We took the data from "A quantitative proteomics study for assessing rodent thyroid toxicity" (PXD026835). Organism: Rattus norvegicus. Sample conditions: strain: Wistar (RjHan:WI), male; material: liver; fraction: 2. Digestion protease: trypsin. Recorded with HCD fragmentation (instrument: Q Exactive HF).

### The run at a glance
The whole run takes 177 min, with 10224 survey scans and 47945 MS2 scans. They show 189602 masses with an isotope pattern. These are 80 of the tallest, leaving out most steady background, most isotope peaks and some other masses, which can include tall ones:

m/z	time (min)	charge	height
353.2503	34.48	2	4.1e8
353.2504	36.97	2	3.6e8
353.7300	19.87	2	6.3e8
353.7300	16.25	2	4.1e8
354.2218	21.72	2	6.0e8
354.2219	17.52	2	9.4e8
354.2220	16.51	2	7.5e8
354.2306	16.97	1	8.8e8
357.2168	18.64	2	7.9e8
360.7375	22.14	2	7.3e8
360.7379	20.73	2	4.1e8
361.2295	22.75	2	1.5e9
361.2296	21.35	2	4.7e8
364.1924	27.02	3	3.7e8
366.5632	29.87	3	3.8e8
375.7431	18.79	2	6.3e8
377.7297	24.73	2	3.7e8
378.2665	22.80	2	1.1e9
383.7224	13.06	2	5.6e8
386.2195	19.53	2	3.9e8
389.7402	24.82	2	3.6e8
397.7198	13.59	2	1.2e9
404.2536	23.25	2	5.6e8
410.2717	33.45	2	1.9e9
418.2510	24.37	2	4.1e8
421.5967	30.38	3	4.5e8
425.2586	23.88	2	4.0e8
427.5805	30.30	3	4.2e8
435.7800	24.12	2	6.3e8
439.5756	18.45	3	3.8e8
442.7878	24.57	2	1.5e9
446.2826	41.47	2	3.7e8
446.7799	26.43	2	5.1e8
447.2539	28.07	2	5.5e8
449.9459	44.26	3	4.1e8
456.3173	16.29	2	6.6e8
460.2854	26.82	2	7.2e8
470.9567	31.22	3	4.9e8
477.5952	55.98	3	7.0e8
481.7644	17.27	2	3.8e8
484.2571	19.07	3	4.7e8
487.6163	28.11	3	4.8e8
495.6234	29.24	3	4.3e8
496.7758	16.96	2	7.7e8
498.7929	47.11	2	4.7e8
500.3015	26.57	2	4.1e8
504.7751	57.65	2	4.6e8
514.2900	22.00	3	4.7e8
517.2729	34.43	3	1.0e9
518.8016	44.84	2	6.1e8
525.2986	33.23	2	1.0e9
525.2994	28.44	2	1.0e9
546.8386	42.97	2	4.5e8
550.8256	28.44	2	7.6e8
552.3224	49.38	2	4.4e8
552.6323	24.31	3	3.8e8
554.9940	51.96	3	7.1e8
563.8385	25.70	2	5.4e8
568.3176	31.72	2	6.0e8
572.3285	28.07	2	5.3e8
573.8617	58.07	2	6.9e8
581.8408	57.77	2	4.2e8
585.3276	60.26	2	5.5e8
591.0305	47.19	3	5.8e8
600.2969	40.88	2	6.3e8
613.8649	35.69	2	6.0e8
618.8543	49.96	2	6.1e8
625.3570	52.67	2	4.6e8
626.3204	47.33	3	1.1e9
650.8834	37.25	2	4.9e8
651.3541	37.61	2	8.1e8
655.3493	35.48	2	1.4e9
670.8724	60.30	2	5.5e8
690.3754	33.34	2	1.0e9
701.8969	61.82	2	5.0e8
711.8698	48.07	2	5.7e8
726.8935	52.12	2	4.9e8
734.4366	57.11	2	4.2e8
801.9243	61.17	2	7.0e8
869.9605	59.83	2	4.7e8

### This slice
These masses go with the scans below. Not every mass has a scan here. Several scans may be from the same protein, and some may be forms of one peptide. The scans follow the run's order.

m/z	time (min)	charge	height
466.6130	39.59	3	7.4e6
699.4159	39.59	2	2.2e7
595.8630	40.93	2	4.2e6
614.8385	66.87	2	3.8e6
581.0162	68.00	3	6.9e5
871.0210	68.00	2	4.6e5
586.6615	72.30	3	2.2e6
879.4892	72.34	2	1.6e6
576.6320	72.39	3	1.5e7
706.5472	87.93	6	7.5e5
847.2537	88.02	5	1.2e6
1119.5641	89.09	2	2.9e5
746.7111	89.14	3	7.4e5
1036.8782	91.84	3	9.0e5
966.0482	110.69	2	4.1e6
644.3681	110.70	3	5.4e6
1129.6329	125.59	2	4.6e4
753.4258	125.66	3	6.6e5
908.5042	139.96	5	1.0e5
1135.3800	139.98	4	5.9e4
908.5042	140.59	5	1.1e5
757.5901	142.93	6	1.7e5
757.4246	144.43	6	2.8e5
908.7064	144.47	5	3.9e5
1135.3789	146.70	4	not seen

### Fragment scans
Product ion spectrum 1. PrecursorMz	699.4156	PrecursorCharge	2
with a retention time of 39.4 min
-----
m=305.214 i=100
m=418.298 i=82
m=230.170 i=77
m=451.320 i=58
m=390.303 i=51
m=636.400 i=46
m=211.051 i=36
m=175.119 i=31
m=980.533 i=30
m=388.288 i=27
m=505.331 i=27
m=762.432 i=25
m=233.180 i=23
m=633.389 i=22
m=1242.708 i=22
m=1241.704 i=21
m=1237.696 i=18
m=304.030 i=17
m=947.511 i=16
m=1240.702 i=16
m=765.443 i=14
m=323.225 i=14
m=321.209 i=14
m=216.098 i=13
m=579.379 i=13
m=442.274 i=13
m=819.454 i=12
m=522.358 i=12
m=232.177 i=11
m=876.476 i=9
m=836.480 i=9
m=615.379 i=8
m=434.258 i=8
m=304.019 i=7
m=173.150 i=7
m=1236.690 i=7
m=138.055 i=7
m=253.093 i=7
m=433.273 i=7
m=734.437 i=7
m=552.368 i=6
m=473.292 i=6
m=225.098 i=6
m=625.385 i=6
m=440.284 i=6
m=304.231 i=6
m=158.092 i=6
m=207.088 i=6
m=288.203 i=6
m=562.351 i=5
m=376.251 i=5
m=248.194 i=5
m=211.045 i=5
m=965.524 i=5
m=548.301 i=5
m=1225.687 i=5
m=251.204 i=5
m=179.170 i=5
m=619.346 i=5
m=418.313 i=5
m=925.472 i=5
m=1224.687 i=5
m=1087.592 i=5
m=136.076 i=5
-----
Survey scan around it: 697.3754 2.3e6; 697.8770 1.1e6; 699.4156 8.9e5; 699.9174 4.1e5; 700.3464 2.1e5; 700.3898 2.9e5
First choice: (+304.21)-ISQEGQK(+304.21) (0.99)
Fragment matches: tag ion = 305.214; b1 = 418.298; y1 = 451.320; a1 = 390.303; y3 = 636.400; y6 = 980.533; b2 = 505.331; b4 = 762.432; b3 = 633.389; b6 = 947.511; y4 = 765.443; y2 = 579.379; b5 = 819.454; y5-NH3 = 876.476; b3-H2O = 615.379; a4 = 734.437; y2-NH3 = 562.351

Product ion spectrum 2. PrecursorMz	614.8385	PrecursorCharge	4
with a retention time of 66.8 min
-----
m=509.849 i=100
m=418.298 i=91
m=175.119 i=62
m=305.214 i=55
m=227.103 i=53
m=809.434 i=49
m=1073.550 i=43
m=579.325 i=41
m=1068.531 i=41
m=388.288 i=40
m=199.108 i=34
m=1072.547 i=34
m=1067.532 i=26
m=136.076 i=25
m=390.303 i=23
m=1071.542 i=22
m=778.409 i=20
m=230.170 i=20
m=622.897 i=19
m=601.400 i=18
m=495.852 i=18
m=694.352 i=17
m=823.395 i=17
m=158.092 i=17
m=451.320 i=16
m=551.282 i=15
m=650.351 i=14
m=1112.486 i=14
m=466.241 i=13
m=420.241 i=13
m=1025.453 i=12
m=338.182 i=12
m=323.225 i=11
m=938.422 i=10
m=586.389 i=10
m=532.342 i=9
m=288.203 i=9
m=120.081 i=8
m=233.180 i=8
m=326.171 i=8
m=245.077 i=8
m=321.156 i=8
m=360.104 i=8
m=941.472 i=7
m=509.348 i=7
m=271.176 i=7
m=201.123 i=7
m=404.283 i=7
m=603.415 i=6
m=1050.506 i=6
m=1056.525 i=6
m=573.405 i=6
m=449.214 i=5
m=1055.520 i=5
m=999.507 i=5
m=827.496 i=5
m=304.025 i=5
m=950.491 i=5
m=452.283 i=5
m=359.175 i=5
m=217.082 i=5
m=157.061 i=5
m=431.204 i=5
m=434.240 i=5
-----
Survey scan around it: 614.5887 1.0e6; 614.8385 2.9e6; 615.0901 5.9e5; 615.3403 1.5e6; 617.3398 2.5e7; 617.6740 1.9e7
First choice: (+304.21)-LPAK(+304.21)PEVSSDEDIQYR picked at isotope +1 (0.99)
Fragment matches: b4++ = 509.849; b1 = 418.298; y1 = 175.119; tag ion = 305.214; internal PE = 227.103; y4 = 579.325; internal PE-CO = 199.108; imm(Y) = 136.076; a1 = 390.303; b6++ = 622.897; internal PAK(+304.21) = 601.400; y5 = 694.352; y6 = 823.395; y1-NH3 = 158.092; y9 = 1112.486; y3 = 466.241; y8 = 1025.453; y2 = 338.182; y7 = 938.422; b3 = 586.389; internal PEV = 326.171; internal DE = 245.077; y2-NH3 = 321.156; internal DED = 360.104; y3-NH3 = 449.214; internal PAK(+304.21)PE = 827.496; internal DE-CO = 217.082

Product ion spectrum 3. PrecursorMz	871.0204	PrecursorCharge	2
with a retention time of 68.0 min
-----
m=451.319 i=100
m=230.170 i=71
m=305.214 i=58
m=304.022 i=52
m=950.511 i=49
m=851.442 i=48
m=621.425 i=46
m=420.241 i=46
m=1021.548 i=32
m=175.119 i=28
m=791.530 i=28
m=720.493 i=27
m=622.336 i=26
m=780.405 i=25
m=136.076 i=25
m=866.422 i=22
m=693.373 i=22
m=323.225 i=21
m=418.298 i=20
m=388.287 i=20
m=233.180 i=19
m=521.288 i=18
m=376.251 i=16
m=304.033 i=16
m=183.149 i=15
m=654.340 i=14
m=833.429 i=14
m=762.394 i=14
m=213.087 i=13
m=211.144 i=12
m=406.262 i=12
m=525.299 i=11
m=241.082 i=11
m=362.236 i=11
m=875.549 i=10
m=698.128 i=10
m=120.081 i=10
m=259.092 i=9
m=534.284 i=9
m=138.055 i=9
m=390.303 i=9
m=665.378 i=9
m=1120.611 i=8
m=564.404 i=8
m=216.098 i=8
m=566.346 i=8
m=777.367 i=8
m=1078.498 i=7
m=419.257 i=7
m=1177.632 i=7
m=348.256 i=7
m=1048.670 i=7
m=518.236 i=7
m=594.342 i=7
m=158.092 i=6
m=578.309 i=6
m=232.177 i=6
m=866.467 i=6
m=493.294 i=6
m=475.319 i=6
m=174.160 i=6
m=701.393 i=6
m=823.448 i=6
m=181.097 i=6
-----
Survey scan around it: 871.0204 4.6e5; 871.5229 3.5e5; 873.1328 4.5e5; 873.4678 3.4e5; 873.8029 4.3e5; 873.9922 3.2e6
First choice: (+304.21)-DTTASAVAVGLK(+304.21) (0.99)
Fragment matches: y1 = 451.319; tag ion = 305.214; b7 = 950.511; b6 = 851.442; y3 = 621.425; b1 = 420.241; b8 = 1021.548; y5 = 791.530; y4 = 720.493; b3 = 622.336; b5 = 780.405; b4 = 693.373; b2 = 521.288; b6-H2O = 833.429; b5-H2O = 762.394; a4 = 665.378; b9 = 1120.611; y2 = 564.404; b10 = 1177.632; y8 = 1048.670; a3 = 594.342; a2 = 493.294; a6 = 823.448

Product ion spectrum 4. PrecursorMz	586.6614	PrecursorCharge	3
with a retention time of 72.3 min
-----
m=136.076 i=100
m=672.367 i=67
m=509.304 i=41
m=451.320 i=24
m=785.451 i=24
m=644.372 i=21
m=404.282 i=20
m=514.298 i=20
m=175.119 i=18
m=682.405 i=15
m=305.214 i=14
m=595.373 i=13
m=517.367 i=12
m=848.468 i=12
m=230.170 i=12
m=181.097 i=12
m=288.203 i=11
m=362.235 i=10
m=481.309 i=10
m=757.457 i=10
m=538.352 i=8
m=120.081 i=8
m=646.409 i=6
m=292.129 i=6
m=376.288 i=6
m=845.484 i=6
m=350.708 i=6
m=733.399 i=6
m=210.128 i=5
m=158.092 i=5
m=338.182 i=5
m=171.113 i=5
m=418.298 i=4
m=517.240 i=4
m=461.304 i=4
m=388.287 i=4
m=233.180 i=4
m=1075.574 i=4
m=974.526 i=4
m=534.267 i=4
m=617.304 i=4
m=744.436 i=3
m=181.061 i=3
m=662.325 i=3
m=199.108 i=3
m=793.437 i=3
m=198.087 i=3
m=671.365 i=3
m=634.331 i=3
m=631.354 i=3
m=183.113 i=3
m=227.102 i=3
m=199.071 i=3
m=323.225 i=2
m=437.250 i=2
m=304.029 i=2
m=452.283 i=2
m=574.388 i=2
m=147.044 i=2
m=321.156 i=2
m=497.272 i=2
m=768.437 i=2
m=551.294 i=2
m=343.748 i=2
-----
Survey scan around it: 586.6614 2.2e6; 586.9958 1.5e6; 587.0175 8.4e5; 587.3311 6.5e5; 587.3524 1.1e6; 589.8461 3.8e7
First choice: (+304.21)-GFYIYQSGSK(+304.21) (0.99)
Fragment matches: imm(Y) = 136.076; b3 = 672.367; b2 = 509.304; y1 = 451.320; b4 = 785.451; a3 = 644.372; y4 = 682.405; tag ion = 305.214; y3 = 595.373; b1 = 362.235; a2 = 481.309; a4 = 757.457; y2 = 538.352; imm(F) = 120.081; internal YQ = 292.129; y5-NH3 = 793.437

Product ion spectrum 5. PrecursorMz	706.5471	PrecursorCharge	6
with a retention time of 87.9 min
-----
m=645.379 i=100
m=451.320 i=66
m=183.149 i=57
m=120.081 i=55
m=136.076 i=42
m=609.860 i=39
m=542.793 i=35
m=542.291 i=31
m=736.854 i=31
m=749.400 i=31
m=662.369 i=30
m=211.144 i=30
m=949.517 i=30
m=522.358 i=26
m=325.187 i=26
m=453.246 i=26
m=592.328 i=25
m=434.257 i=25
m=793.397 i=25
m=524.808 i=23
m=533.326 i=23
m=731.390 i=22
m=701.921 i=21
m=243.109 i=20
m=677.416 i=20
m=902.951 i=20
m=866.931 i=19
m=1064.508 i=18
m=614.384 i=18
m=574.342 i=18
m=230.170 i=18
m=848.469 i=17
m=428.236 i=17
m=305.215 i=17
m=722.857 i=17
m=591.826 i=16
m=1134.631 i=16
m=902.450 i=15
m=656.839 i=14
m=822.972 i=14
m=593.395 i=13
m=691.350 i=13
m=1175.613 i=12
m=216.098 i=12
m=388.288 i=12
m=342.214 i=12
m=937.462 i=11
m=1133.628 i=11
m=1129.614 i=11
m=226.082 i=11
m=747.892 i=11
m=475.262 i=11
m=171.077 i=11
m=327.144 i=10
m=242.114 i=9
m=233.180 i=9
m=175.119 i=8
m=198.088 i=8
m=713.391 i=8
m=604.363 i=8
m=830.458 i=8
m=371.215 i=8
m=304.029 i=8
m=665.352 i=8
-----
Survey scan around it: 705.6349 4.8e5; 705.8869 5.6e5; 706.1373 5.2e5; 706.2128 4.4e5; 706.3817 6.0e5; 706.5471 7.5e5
First choice: (+304.21)-EVESVTPEHC(+57.02)IFASNTSALPINQIAAVSQRPEK(+304.21) picked at isotope +3 (0.98)
Fragment matches: y9++ = 645.379; y1 = 451.320; internal LP-CO = 183.149; imm(F) = 120.081; y8++ = 609.860; b10++ = 736.854; b4 = 749.400; b3 = 662.369; internal LP = 211.144; b6 = 949.517; internal PIN = 325.187; internal PINQ = 453.246; b1 = 434.257; b11++ = 793.397; y6++ = 524.808; b2 = 533.326; b4-H2O = 731.390; y10++ = 701.921; internal NQ = 243.109; y3 = 677.416; b13++ isotope = 902.951; b12++ = 866.931; y7++ = 574.342; b5 = 848.469; tag ion = 305.215; b13++ = 902.450; b9++ = 656.839; y12++ = 822.972; b8 = 1175.613; internal NT = 216.098; internal NT-H2O = 198.088; b5-H2O = 830.458

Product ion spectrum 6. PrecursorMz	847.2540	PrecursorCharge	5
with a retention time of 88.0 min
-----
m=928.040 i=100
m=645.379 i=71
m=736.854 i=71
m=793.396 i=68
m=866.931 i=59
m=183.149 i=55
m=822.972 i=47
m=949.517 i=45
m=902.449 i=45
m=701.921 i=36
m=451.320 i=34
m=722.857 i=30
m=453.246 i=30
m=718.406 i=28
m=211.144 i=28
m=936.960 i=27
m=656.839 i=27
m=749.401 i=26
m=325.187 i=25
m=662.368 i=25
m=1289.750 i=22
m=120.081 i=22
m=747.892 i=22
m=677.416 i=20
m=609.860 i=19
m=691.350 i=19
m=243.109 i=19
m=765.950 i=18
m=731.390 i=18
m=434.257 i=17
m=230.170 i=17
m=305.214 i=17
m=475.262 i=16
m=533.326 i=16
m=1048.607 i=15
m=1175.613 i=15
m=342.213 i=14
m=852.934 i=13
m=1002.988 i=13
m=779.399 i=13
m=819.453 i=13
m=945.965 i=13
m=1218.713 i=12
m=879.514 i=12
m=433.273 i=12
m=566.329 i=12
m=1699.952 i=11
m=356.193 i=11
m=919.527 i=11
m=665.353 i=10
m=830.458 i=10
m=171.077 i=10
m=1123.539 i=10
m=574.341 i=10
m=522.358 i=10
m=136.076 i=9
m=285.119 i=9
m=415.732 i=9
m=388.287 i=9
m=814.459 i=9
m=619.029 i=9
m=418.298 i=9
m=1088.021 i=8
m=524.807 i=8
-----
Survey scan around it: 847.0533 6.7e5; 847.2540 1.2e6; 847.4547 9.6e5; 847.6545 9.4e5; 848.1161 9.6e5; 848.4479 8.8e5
First choice: (+304.21)-EVESVTPEHC(+57.02)IFASNTSALPINQIAAVSQRPEK(+304.21) picked at isotope +1 (0.99)
Fragment matches: y14++ = 928.040; y9++ = 645.379; b10++ = 736.854; b11++ = 793.396; b12++ = 866.931; internal LP-CO = 183.149; y12++ = 822.972; b6 = 949.517; b13++ = 902.449; y10++ = 701.921; y1 = 451.320; internal PINQ = 453.246; internal LP = 211.144; b14-H2O++ = 936.960; b9++ = 656.839; b4 = 749.401; internal PIN = 325.187; b3 = 662.368; y9 = 1289.750; imm(F) = 120.081; y3 = 677.416; y8++ = 609.860; internal NQ = 243.109; y11++ = 765.950; b4-H2O = 731.390; b1 = 434.257; tag ion = 305.214; b2 = 533.326; y6 = 1048.607; b8 = 1175.613; b15++ = 1002.988; b14++ = 945.965; y8 = 1218.713; y13++ = 879.514; internal PINQI = 566.329; internal INQ = 356.193; y14-NH3++ = 919.527; b5-H2O = 830.458; b18-H2O++ = 1123.539; y7++ = 574.341; y12-NH3++ = 814.459; y14+++ = 619.029; b17-H2O++ = 1088.021; y6++ = 524.807

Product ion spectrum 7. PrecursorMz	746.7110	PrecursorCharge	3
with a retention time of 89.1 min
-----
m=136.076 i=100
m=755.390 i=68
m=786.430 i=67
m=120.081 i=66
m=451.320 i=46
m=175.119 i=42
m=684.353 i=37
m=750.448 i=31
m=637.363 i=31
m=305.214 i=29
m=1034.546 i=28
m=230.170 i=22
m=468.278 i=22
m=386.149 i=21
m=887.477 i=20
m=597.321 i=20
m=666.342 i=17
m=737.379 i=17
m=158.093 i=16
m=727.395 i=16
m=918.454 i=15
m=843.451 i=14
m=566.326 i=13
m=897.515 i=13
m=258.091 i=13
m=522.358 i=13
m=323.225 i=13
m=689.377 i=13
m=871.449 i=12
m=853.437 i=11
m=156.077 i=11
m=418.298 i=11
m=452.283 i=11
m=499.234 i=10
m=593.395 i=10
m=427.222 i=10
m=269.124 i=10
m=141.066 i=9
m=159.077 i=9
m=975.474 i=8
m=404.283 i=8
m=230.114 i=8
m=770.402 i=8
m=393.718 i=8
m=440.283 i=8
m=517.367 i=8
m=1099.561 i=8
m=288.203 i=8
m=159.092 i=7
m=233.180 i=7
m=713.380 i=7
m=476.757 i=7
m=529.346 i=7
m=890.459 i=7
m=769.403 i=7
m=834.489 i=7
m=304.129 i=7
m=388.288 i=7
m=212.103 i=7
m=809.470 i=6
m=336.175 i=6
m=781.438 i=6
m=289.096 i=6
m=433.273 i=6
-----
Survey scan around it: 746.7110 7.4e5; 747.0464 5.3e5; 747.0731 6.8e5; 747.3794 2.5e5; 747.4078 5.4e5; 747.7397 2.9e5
First choice: (+304.21)-YESAYGTQFTPC(+57.02)QLLR (0.99)
Fragment matches: imm(Y) = 136.076; b4 = 755.390; y6 = 786.430; imm(F) = 120.081; y1 = 175.119; b3 = 684.353; tag ion = 305.214; y8 = 1034.546; b1 = 468.278; internal PC(+57.02)Q = 386.149; y7 = 887.477; b2 = 597.321; b3-H2O = 666.342; b4-H2O = 737.379; y1-NH3 = 158.093; a4 = 727.395; b5 = 918.454; internal PC(+57.02) = 258.091; y5 = 689.377; internal PC(+57.02)QL = 499.234; internal SA-H2O = 141.066; internal SA = 159.077; b6 = 975.474; internal TQ = 230.114; y6++ = 393.718; a1 = 440.283; y2 = 288.203; y4 = 529.346; a5 = 890.459; y6-NH3 = 769.403; internal TQ-H2O = 212.103; internal C(+57.02)Q = 289.096

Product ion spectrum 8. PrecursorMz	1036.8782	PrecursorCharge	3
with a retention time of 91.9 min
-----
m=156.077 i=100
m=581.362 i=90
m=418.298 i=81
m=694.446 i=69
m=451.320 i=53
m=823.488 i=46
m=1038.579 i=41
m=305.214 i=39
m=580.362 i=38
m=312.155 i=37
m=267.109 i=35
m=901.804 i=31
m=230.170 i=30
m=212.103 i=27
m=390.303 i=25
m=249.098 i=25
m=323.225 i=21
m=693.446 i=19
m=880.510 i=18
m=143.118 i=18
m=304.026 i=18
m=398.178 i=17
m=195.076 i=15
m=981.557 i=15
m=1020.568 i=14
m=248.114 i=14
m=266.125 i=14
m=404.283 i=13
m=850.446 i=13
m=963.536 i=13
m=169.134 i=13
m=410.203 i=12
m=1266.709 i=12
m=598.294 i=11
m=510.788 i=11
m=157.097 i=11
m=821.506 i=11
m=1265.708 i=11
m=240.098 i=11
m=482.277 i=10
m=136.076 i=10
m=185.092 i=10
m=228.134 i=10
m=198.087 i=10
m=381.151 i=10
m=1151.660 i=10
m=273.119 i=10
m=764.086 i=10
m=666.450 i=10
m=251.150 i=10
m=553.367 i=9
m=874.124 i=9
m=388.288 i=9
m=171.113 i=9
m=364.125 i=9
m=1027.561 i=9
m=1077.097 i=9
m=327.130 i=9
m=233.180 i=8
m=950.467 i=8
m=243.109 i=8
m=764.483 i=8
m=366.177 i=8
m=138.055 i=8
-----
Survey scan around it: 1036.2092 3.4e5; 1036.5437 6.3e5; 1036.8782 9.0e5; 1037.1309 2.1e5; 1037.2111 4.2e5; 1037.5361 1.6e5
First choice: unassigned

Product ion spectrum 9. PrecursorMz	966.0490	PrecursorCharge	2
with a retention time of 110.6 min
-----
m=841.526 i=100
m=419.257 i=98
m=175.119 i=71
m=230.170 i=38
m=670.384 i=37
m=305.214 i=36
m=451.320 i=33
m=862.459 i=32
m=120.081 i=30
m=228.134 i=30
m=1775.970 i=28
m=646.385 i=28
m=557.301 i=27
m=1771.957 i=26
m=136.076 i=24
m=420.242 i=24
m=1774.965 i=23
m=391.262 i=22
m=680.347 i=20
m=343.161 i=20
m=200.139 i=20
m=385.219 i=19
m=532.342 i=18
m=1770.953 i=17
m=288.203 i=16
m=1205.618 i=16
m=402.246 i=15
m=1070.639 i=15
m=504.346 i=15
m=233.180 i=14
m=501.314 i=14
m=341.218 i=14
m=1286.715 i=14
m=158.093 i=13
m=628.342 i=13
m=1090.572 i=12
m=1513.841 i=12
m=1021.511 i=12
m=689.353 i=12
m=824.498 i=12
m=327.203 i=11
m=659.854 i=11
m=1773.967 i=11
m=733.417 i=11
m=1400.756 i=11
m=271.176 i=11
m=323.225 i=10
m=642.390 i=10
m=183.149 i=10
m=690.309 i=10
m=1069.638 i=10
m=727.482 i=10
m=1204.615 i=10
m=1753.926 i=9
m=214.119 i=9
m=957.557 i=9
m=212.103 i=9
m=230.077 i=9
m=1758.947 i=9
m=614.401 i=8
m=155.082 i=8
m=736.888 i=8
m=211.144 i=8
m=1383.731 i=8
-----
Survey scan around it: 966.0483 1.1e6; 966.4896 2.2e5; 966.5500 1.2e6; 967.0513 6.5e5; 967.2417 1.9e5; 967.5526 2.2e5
First choice: (+304.21)-NLNSEIDNILVNLR (0.99)
Fragment matches: y7 = 841.526; b1 = 419.257; y1 = 175.119; tag ion = 305.214; b5 = 862.459; internal LN = 228.134; b3 = 646.385; a1 = 391.262; internal IDN = 343.161; internal LN-CO = 200.139; y3-NH3 = 385.219; b2 = 532.342; y2 = 288.203; y3 = 402.246; a2 = 504.346; y4 = 501.314; internal NIL = 341.218; y1-NH3 = 158.093; b7 = 1090.572; y7-NH3 = 824.498; internal LVN = 327.203; b4 = 733.417; y2-NH3 = 271.176; y9 = 1069.638; y6 = 727.482; b8 = 1204.615; internal VN = 214.119; internal DN = 230.077; y5 = 614.401

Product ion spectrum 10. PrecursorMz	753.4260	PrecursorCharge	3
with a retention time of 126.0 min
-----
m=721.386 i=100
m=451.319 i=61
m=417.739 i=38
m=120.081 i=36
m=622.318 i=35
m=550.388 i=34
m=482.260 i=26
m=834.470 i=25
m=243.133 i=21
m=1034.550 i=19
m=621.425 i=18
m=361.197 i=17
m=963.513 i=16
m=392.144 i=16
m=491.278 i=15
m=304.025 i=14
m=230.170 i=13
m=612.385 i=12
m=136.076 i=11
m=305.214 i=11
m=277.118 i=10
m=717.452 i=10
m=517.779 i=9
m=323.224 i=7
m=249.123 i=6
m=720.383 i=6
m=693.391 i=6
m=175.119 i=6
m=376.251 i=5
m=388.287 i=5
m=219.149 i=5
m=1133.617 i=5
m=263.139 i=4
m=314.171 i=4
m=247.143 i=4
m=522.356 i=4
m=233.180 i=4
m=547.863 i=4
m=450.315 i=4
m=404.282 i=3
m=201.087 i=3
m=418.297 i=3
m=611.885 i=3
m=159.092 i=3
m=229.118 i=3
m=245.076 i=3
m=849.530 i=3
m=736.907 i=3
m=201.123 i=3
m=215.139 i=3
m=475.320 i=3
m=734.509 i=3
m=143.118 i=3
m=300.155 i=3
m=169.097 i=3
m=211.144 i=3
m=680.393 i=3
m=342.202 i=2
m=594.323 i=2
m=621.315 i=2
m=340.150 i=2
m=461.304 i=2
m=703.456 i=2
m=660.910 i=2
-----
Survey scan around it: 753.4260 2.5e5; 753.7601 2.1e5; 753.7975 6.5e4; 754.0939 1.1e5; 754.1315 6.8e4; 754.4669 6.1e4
First choice: (+304.21)-ADMVIEAVFEDLAVK(+304.21) (0.99)
Fragment matches: b4 = 721.386; y1 = 451.319; imm(F) = 120.081; b3 = 622.318; y2 = 550.388; b5 = 834.470; internal IE = 243.133; b7 = 1034.550; y3 = 621.425; b6 = 963.513; internal FED = 392.144; b2 = 491.278; tag ion = 305.214; internal FE = 277.118; internal FE-CO = 249.123; a4 = 693.391; b1 = 376.251; internal VF-CO = 219.149; b8 = 1133.617; internal IEA = 314.171; internal VF = 247.143; internal EA = 201.087; internal DL = 229.118; internal ED = 245.076; y5 = 849.530; internal DL-CO = 201.123; internal IE-CO = 215.139; y4 = 734.509; internal EAV = 300.155; internal VIE = 342.202; a3 = 594.323

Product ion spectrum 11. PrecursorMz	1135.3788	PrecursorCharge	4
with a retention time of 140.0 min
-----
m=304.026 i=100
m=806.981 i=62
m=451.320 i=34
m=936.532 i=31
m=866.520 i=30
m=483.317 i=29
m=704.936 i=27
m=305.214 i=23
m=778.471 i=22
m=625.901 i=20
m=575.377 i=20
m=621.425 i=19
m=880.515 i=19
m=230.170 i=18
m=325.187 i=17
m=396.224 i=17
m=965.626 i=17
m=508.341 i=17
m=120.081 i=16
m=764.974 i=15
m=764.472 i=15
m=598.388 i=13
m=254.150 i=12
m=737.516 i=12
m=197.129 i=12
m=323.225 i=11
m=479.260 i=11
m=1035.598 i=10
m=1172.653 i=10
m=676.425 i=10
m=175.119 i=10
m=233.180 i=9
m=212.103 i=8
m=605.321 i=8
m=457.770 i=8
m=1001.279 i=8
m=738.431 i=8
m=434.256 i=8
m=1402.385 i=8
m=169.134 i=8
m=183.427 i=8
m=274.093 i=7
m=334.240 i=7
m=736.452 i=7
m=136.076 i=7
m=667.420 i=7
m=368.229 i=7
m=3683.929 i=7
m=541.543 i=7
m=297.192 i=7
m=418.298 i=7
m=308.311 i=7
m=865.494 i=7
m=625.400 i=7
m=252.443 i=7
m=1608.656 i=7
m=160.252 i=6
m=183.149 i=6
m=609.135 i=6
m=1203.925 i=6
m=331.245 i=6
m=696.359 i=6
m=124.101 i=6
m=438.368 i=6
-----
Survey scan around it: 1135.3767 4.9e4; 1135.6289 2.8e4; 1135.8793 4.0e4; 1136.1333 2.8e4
First choice: (+304.21)-K(+304.21)LDALTTGFGFPVGAATLADEVGIDVAQHVAEDLGK(+304.21) (0.90)
Fragment matches: b10++ = 806.981; y1 = 451.320; y6 = 936.532; b3++ = 483.317; b8++ = 704.936; tag ion = 305.214; b9++ = 778.471; b6++ = 625.901; b5++ = 575.377; y3 = 621.425; b11++ = 880.515; internal PVGA = 325.187; internal PVGAA = 396.224; b3 = 965.626; y2 = 508.341; imm(F) = 120.081; internal PVG = 254.150; b1 = 737.516; internal PV = 197.129; y7 = 1035.598; y8 = 1172.653; b7++ = 676.425; internal PV-CO = 169.134; y4 = 736.452; b7-H2O++ = 667.420; y5 = 865.494

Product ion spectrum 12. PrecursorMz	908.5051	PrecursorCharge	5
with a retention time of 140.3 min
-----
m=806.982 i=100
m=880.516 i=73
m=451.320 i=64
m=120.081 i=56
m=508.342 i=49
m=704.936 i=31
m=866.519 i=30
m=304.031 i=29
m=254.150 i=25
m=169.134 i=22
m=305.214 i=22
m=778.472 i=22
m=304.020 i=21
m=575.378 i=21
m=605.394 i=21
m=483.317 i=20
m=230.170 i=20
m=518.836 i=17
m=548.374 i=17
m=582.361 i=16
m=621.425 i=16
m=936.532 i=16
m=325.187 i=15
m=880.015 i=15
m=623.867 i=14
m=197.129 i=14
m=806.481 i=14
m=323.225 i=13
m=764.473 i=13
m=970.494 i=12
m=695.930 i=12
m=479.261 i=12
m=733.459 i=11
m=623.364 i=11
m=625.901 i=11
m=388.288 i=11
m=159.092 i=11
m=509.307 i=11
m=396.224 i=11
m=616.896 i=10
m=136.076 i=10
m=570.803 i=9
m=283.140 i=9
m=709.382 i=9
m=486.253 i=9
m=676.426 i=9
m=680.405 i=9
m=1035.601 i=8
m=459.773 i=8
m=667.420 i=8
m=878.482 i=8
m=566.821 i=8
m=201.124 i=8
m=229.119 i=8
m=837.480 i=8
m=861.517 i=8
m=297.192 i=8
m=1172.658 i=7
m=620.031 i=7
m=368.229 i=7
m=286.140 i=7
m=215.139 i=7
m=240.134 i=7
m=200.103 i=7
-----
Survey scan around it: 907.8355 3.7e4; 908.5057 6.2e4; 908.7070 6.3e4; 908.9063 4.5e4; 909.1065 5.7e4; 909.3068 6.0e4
Same neutral mass as scan 11, in a different charge state and at about the same time. Recurring here: scan 11's b10++, b11++, y1, y2, y3, y6, y7 and y8.
First choice: (+304.21)-K(+304.21)LDALTTGFGFPVGAATLADEVGIDVAQHVAEDLGK(+304.21) (0.90)
Fragment matches: b10++ = 806.982; b11++ = 880.516; y1 = 451.320; imm(F) = 120.081; y2 = 508.342; b8++ = 704.936; internal PVG = 254.150; internal PV-CO = 169.134; tag ion = 305.214; b9++ = 778.472; b5++ = 575.378; b3++ = 483.317; b4++ = 518.836; y3 = 621.425; y6 = 936.532; internal PVGA = 325.187; internal PV = 197.129; b8-H2O++ = 695.930; b6++ = 625.901; internal PVGAA = 396.224; b6-H2O++ = 616.896; b7++ = 676.426; y7 = 1035.601; b7-H2O++ = 667.420; y14++ = 878.482; internal LD-CO = 201.124; internal LD = 229.119; y8 = 1172.658; internal EVG = 286.140; internal LT = 215.139; internal AQ = 200.103

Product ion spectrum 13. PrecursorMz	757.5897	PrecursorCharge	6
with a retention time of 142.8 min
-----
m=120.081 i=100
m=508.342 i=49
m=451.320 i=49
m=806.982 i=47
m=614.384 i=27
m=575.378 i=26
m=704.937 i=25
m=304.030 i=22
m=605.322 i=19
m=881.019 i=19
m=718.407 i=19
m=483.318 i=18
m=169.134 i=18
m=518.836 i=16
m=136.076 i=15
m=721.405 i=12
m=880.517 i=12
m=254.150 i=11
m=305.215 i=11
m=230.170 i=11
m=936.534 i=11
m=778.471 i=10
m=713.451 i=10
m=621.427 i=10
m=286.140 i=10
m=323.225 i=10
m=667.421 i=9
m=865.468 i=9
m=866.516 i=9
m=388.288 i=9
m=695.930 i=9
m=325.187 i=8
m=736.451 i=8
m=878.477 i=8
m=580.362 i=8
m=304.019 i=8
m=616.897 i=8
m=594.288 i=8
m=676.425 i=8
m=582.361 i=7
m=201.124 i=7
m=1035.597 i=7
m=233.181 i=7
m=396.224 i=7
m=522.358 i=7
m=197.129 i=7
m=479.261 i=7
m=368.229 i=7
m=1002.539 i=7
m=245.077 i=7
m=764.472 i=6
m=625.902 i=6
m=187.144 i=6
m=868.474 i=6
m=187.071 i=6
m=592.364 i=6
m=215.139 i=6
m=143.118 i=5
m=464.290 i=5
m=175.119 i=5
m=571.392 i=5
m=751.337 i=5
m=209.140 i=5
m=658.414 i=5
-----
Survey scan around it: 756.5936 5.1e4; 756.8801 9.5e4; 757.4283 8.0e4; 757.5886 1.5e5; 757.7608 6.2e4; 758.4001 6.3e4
First choice: (+304.21)-K(+304.21)LDALTTGFGFPVGAATLADEVGIDVAQHVAEDLGK(+304.21) picked at isotope +2 (0.90)
Fragment matches: imm(F) = 120.081; y2 = 508.342; y1 = 451.320; b10++ = 806.982; b5++ = 575.378; b8++ = 704.937; b11++ isotope = 881.019; b3++ = 483.318; internal PV-CO = 169.134; b4++ = 518.836; b11++ = 880.517; internal PVG = 254.150; tag ion = 305.215; y6 = 936.534; b9++ = 778.471; y3 = 621.427; internal EVG = 286.140; b7-H2O++ = 667.421; b8-H2O++ = 695.930; internal PVGA = 325.187; y4 = 736.451; y14++ = 878.477; b6-H2O++ = 616.897; b7++ = 676.425; y7 = 1035.597; internal PVGAA = 396.224; internal PV = 197.129; internal DE = 245.077; b6++ = 625.902; internal LT-CO = 187.144; internal DA = 187.071; internal LT = 215.139

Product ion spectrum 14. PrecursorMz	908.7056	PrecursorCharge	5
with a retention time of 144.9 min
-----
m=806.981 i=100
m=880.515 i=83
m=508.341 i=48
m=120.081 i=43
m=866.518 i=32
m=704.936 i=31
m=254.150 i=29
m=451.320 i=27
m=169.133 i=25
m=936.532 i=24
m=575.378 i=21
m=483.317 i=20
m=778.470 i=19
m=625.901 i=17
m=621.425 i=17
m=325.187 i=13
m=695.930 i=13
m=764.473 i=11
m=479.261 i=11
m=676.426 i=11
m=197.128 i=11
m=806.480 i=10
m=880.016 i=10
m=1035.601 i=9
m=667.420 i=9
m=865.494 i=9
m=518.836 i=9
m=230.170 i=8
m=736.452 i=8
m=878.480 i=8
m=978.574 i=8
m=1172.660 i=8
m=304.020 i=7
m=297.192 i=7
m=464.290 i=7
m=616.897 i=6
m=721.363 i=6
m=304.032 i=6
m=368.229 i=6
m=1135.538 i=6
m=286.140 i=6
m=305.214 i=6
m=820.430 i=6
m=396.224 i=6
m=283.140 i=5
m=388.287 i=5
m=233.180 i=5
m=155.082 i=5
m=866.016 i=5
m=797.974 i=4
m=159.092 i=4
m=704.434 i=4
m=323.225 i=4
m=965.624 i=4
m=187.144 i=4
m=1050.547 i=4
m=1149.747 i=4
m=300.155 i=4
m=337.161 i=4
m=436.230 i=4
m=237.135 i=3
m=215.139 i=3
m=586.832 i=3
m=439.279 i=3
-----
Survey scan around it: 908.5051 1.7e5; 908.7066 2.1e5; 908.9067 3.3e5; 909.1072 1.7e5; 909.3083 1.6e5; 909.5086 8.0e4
First choice: (+304.21)-K(+304.21)LDALTTGFGFPVGAATLADEVGIDVAQHVAEDLGK(+304.21) picked at isotope +1 (0.98)
Fragment matches: b10++ = 806.981; b11++ = 880.515; y2 = 508.341; imm(F) = 120.081; b8++ = 704.936; internal PVG = 254.150; y1 = 451.320; internal PV-CO = 169.133; y6 = 936.532; b5++ = 575.378; b3++ = 483.317; b9++ = 778.470; b6++ = 625.901; y3 = 621.425; internal PVGA = 325.187; b8-H2O++ = 695.930; b7++ = 676.426; internal PV = 197.128; y7 = 1035.601; b7-H2O++ = 667.420; y5 = 865.494; b4++ = 518.836; y4 = 736.452; y14++ = 878.480; b13++ = 978.574; y8 = 1172.660; b6-H2O++ = 616.897; internal EVG = 286.140; tag ion = 305.214; internal PVGAA = 396.224; b10-H2O++ = 797.974; b3 = 965.624; internal LT-CO = 187.144; b5 = 1149.747; internal LDA = 300.155; internal AQH = 337.161; internal VAQH = 436.230; internal HV = 237.135; internal LT = 215.139; y8++ = 586.832

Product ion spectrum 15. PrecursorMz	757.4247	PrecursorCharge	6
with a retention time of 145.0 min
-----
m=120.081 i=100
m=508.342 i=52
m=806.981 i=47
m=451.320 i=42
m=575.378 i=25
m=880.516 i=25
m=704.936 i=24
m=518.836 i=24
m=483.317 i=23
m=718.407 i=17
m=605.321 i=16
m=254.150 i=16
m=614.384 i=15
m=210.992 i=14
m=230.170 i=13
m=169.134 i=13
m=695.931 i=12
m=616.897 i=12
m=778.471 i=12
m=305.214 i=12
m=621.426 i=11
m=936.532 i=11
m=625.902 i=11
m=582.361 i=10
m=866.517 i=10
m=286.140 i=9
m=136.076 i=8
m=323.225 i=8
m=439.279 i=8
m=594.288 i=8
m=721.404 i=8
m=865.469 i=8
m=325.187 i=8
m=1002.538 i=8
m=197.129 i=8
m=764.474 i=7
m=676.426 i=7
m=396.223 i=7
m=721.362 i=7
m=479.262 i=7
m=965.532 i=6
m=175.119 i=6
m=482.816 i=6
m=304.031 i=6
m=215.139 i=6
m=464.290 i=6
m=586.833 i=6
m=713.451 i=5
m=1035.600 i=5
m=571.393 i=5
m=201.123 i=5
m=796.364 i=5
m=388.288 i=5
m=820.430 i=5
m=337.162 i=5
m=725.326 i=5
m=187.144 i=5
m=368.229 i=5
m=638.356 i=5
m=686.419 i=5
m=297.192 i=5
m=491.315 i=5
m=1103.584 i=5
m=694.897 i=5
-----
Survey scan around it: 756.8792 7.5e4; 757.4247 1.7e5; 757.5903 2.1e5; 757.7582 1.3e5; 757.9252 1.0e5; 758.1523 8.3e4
First choice: (+304.21)-K(+304.21)LDALTTGFGFPVGAATLADEVGIDVAQHVAEDLGK(+304.21) picked at isotope +1 (0.90)
Fragment matches: imm(F) = 120.081; y2 = 508.342; b10++ = 806.981; y1 = 451.320; b5++ = 575.378; b11++ = 880.516; b8++ = 704.936; b4++ = 518.836; b3++ = 483.317; internal PVG = 254.150; internal PV-CO = 169.134; b8-H2O++ = 695.931; b6-H2O++ = 616.897; b9++ = 778.471; tag ion = 305.214; y3 = 621.426; y6 = 936.532; b6++ = 625.902; internal EVG = 286.140; internal PVGA = 325.187; internal PV = 197.129; b7++ = 676.426; internal PVGAA = 396.223; internal LT = 215.139; y8++ = 586.833; y7 = 1035.600; internal AQH = 337.162; internal LT-CO = 187.144; y2-NH3 = 491.315

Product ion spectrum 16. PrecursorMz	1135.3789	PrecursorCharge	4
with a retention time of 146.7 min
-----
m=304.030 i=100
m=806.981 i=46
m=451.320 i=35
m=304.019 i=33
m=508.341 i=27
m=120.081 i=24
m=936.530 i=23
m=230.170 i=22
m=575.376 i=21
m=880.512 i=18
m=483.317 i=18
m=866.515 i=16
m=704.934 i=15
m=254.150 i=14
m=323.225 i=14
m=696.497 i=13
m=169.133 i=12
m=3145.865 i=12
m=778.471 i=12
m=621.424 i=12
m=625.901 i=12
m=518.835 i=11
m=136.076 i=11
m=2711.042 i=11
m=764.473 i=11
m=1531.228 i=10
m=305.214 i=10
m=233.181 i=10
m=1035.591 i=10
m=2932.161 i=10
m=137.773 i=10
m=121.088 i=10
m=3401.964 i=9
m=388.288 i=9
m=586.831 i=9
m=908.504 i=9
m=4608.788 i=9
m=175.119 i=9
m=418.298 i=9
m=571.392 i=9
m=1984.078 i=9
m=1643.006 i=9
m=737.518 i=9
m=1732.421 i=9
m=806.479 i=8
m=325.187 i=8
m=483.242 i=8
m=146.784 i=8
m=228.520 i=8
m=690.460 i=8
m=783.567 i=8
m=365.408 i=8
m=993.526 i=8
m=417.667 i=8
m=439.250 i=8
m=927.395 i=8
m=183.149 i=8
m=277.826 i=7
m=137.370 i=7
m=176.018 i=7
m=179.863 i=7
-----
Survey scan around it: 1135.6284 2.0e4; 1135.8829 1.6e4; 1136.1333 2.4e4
The same precursor as scan 11, but 7 min later. Shared peaks include scan 11's b9++, b10++, b11++, y1, y2, y3, y6 and y7.
First choice: (+304.21)-K(+304.21)LDALTTGFGFPVGAATLADEVGIDVAQHVAEDLGK(+304.21) (0.90)
Fragment matches: b10++ = 806.981; y1 = 451.320; y2 = 508.341; imm(F) = 120.081; y6 = 936.530; b5++ = 575.376; b11++ = 880.512; b3++ = 483.317; b8++ = 704.934; internal PVG = 254.150; b9++ = 778.471; y3 = 621.424; b6++ = 625.901; b4++ = 518.835; tag ion = 305.214; y7 = 1035.591; y8++ = 586.831; y16 = 1984.078; b1 = 737.518; internal PVGA = 325.187

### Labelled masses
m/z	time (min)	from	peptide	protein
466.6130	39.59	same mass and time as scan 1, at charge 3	(+304.21)-ISQEGQK(+304.21)	Hadha
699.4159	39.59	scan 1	(+304.21)-ISQEGQK(+304.21)	Hadha
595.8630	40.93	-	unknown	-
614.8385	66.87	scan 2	(+304.21)-LPAK(+304.21)PEVSSDEDIQYR picked at isotope +1	Hadha
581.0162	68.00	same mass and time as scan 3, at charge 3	(+304.21)-DTTASAVAVGLK(+304.21)	Hadha
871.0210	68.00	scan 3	(+304.21)-DTTASAVAVGLK(+304.21)	Hadha
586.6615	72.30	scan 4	(+304.21)-GFYIYQSGSK(+304.21)	Hadha
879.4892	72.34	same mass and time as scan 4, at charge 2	(+304.21)-GFYIYQSGSK(+304.21)	Hadha
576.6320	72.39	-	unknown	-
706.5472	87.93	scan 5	(+304.21)-EVESVTPEHC(+57.02)IFASNTSALPINQIAAVSQRPEK(+304.21) picked at isotope +3	Hadha
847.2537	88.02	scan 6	(+304.21)-EVESVTPEHC(+57.02)IFASNTSALPINQIAAVSQRPEK(+304.21) picked at isotope +1	Hadha
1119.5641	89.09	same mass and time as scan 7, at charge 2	(+304.21)-YESAYGTQFTPC(+57.02)QLLR	Hadha
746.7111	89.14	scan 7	(+304.21)-YESAYGTQFTPC(+57.02)QLLR	Hadha
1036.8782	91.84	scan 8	unknown	-
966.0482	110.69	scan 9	(+304.21)-NLNSEIDNILVNLR	Hadha
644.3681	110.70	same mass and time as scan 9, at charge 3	(+304.21)-NLNSEIDNILVNLR	Hadha
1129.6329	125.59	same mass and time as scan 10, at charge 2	(+304.21)-ADMVIEAVFEDLAVK(+304.21)	Hadha
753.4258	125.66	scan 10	(+304.21)-ADMVIEAVFEDLAVK(+304.21)	Hadha
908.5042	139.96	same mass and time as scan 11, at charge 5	(+304.21)-K(+304.21)LDALTTGFGFPVGAATLADEVGIDVAQHVAEDLGK(+304.21)	Hadha
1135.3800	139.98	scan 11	(+304.21)-K(+304.21)LDALTTGFGFPVGAATLADEVGIDVAQHVAEDLGK(+304.21)	Hadha
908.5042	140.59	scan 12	(+304.21)-K(+304.21)LDALTTGFGFPVGAATLADEVGIDVAQHVAEDLGK(+304.21)	Hadha
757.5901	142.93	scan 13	(+304.21)-K(+304.21)LDALTTGFGFPVGAATLADEVGIDVAQHVAEDLGK(+304.21) picked at isotope +2	Hadha
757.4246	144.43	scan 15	(+304.21)-K(+304.21)LDALTTGFGFPVGAATLADEVGIDVAQHVAEDLGK(+304.21) picked at isotope +1	Hadha
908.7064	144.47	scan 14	(+304.21)-K(+304.21)LDALTTGFGFPVGAATLADEVGIDVAQHVAEDLGK(+304.21) picked at isotope +1	Hadha
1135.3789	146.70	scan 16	(+304.21)-K(+304.21)LDALTTGFGFPVGAATLADEVGIDVAQHVAEDLGK(+304.21)	Hadha

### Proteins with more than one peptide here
- Scans 1, 2, 3, 4, 5, 6, 7, 9, 10, 11, 12, 13, 14, 15 and 16: 9 peptides of Trifunctional enzyme subunit alpha, mitochondrial (Hadha, Q64428). These scans cover residues 119-125, 441-455, 461-493, 520-531, 570-605, 635-644, 647-676 and 736-751 of its 763 residues.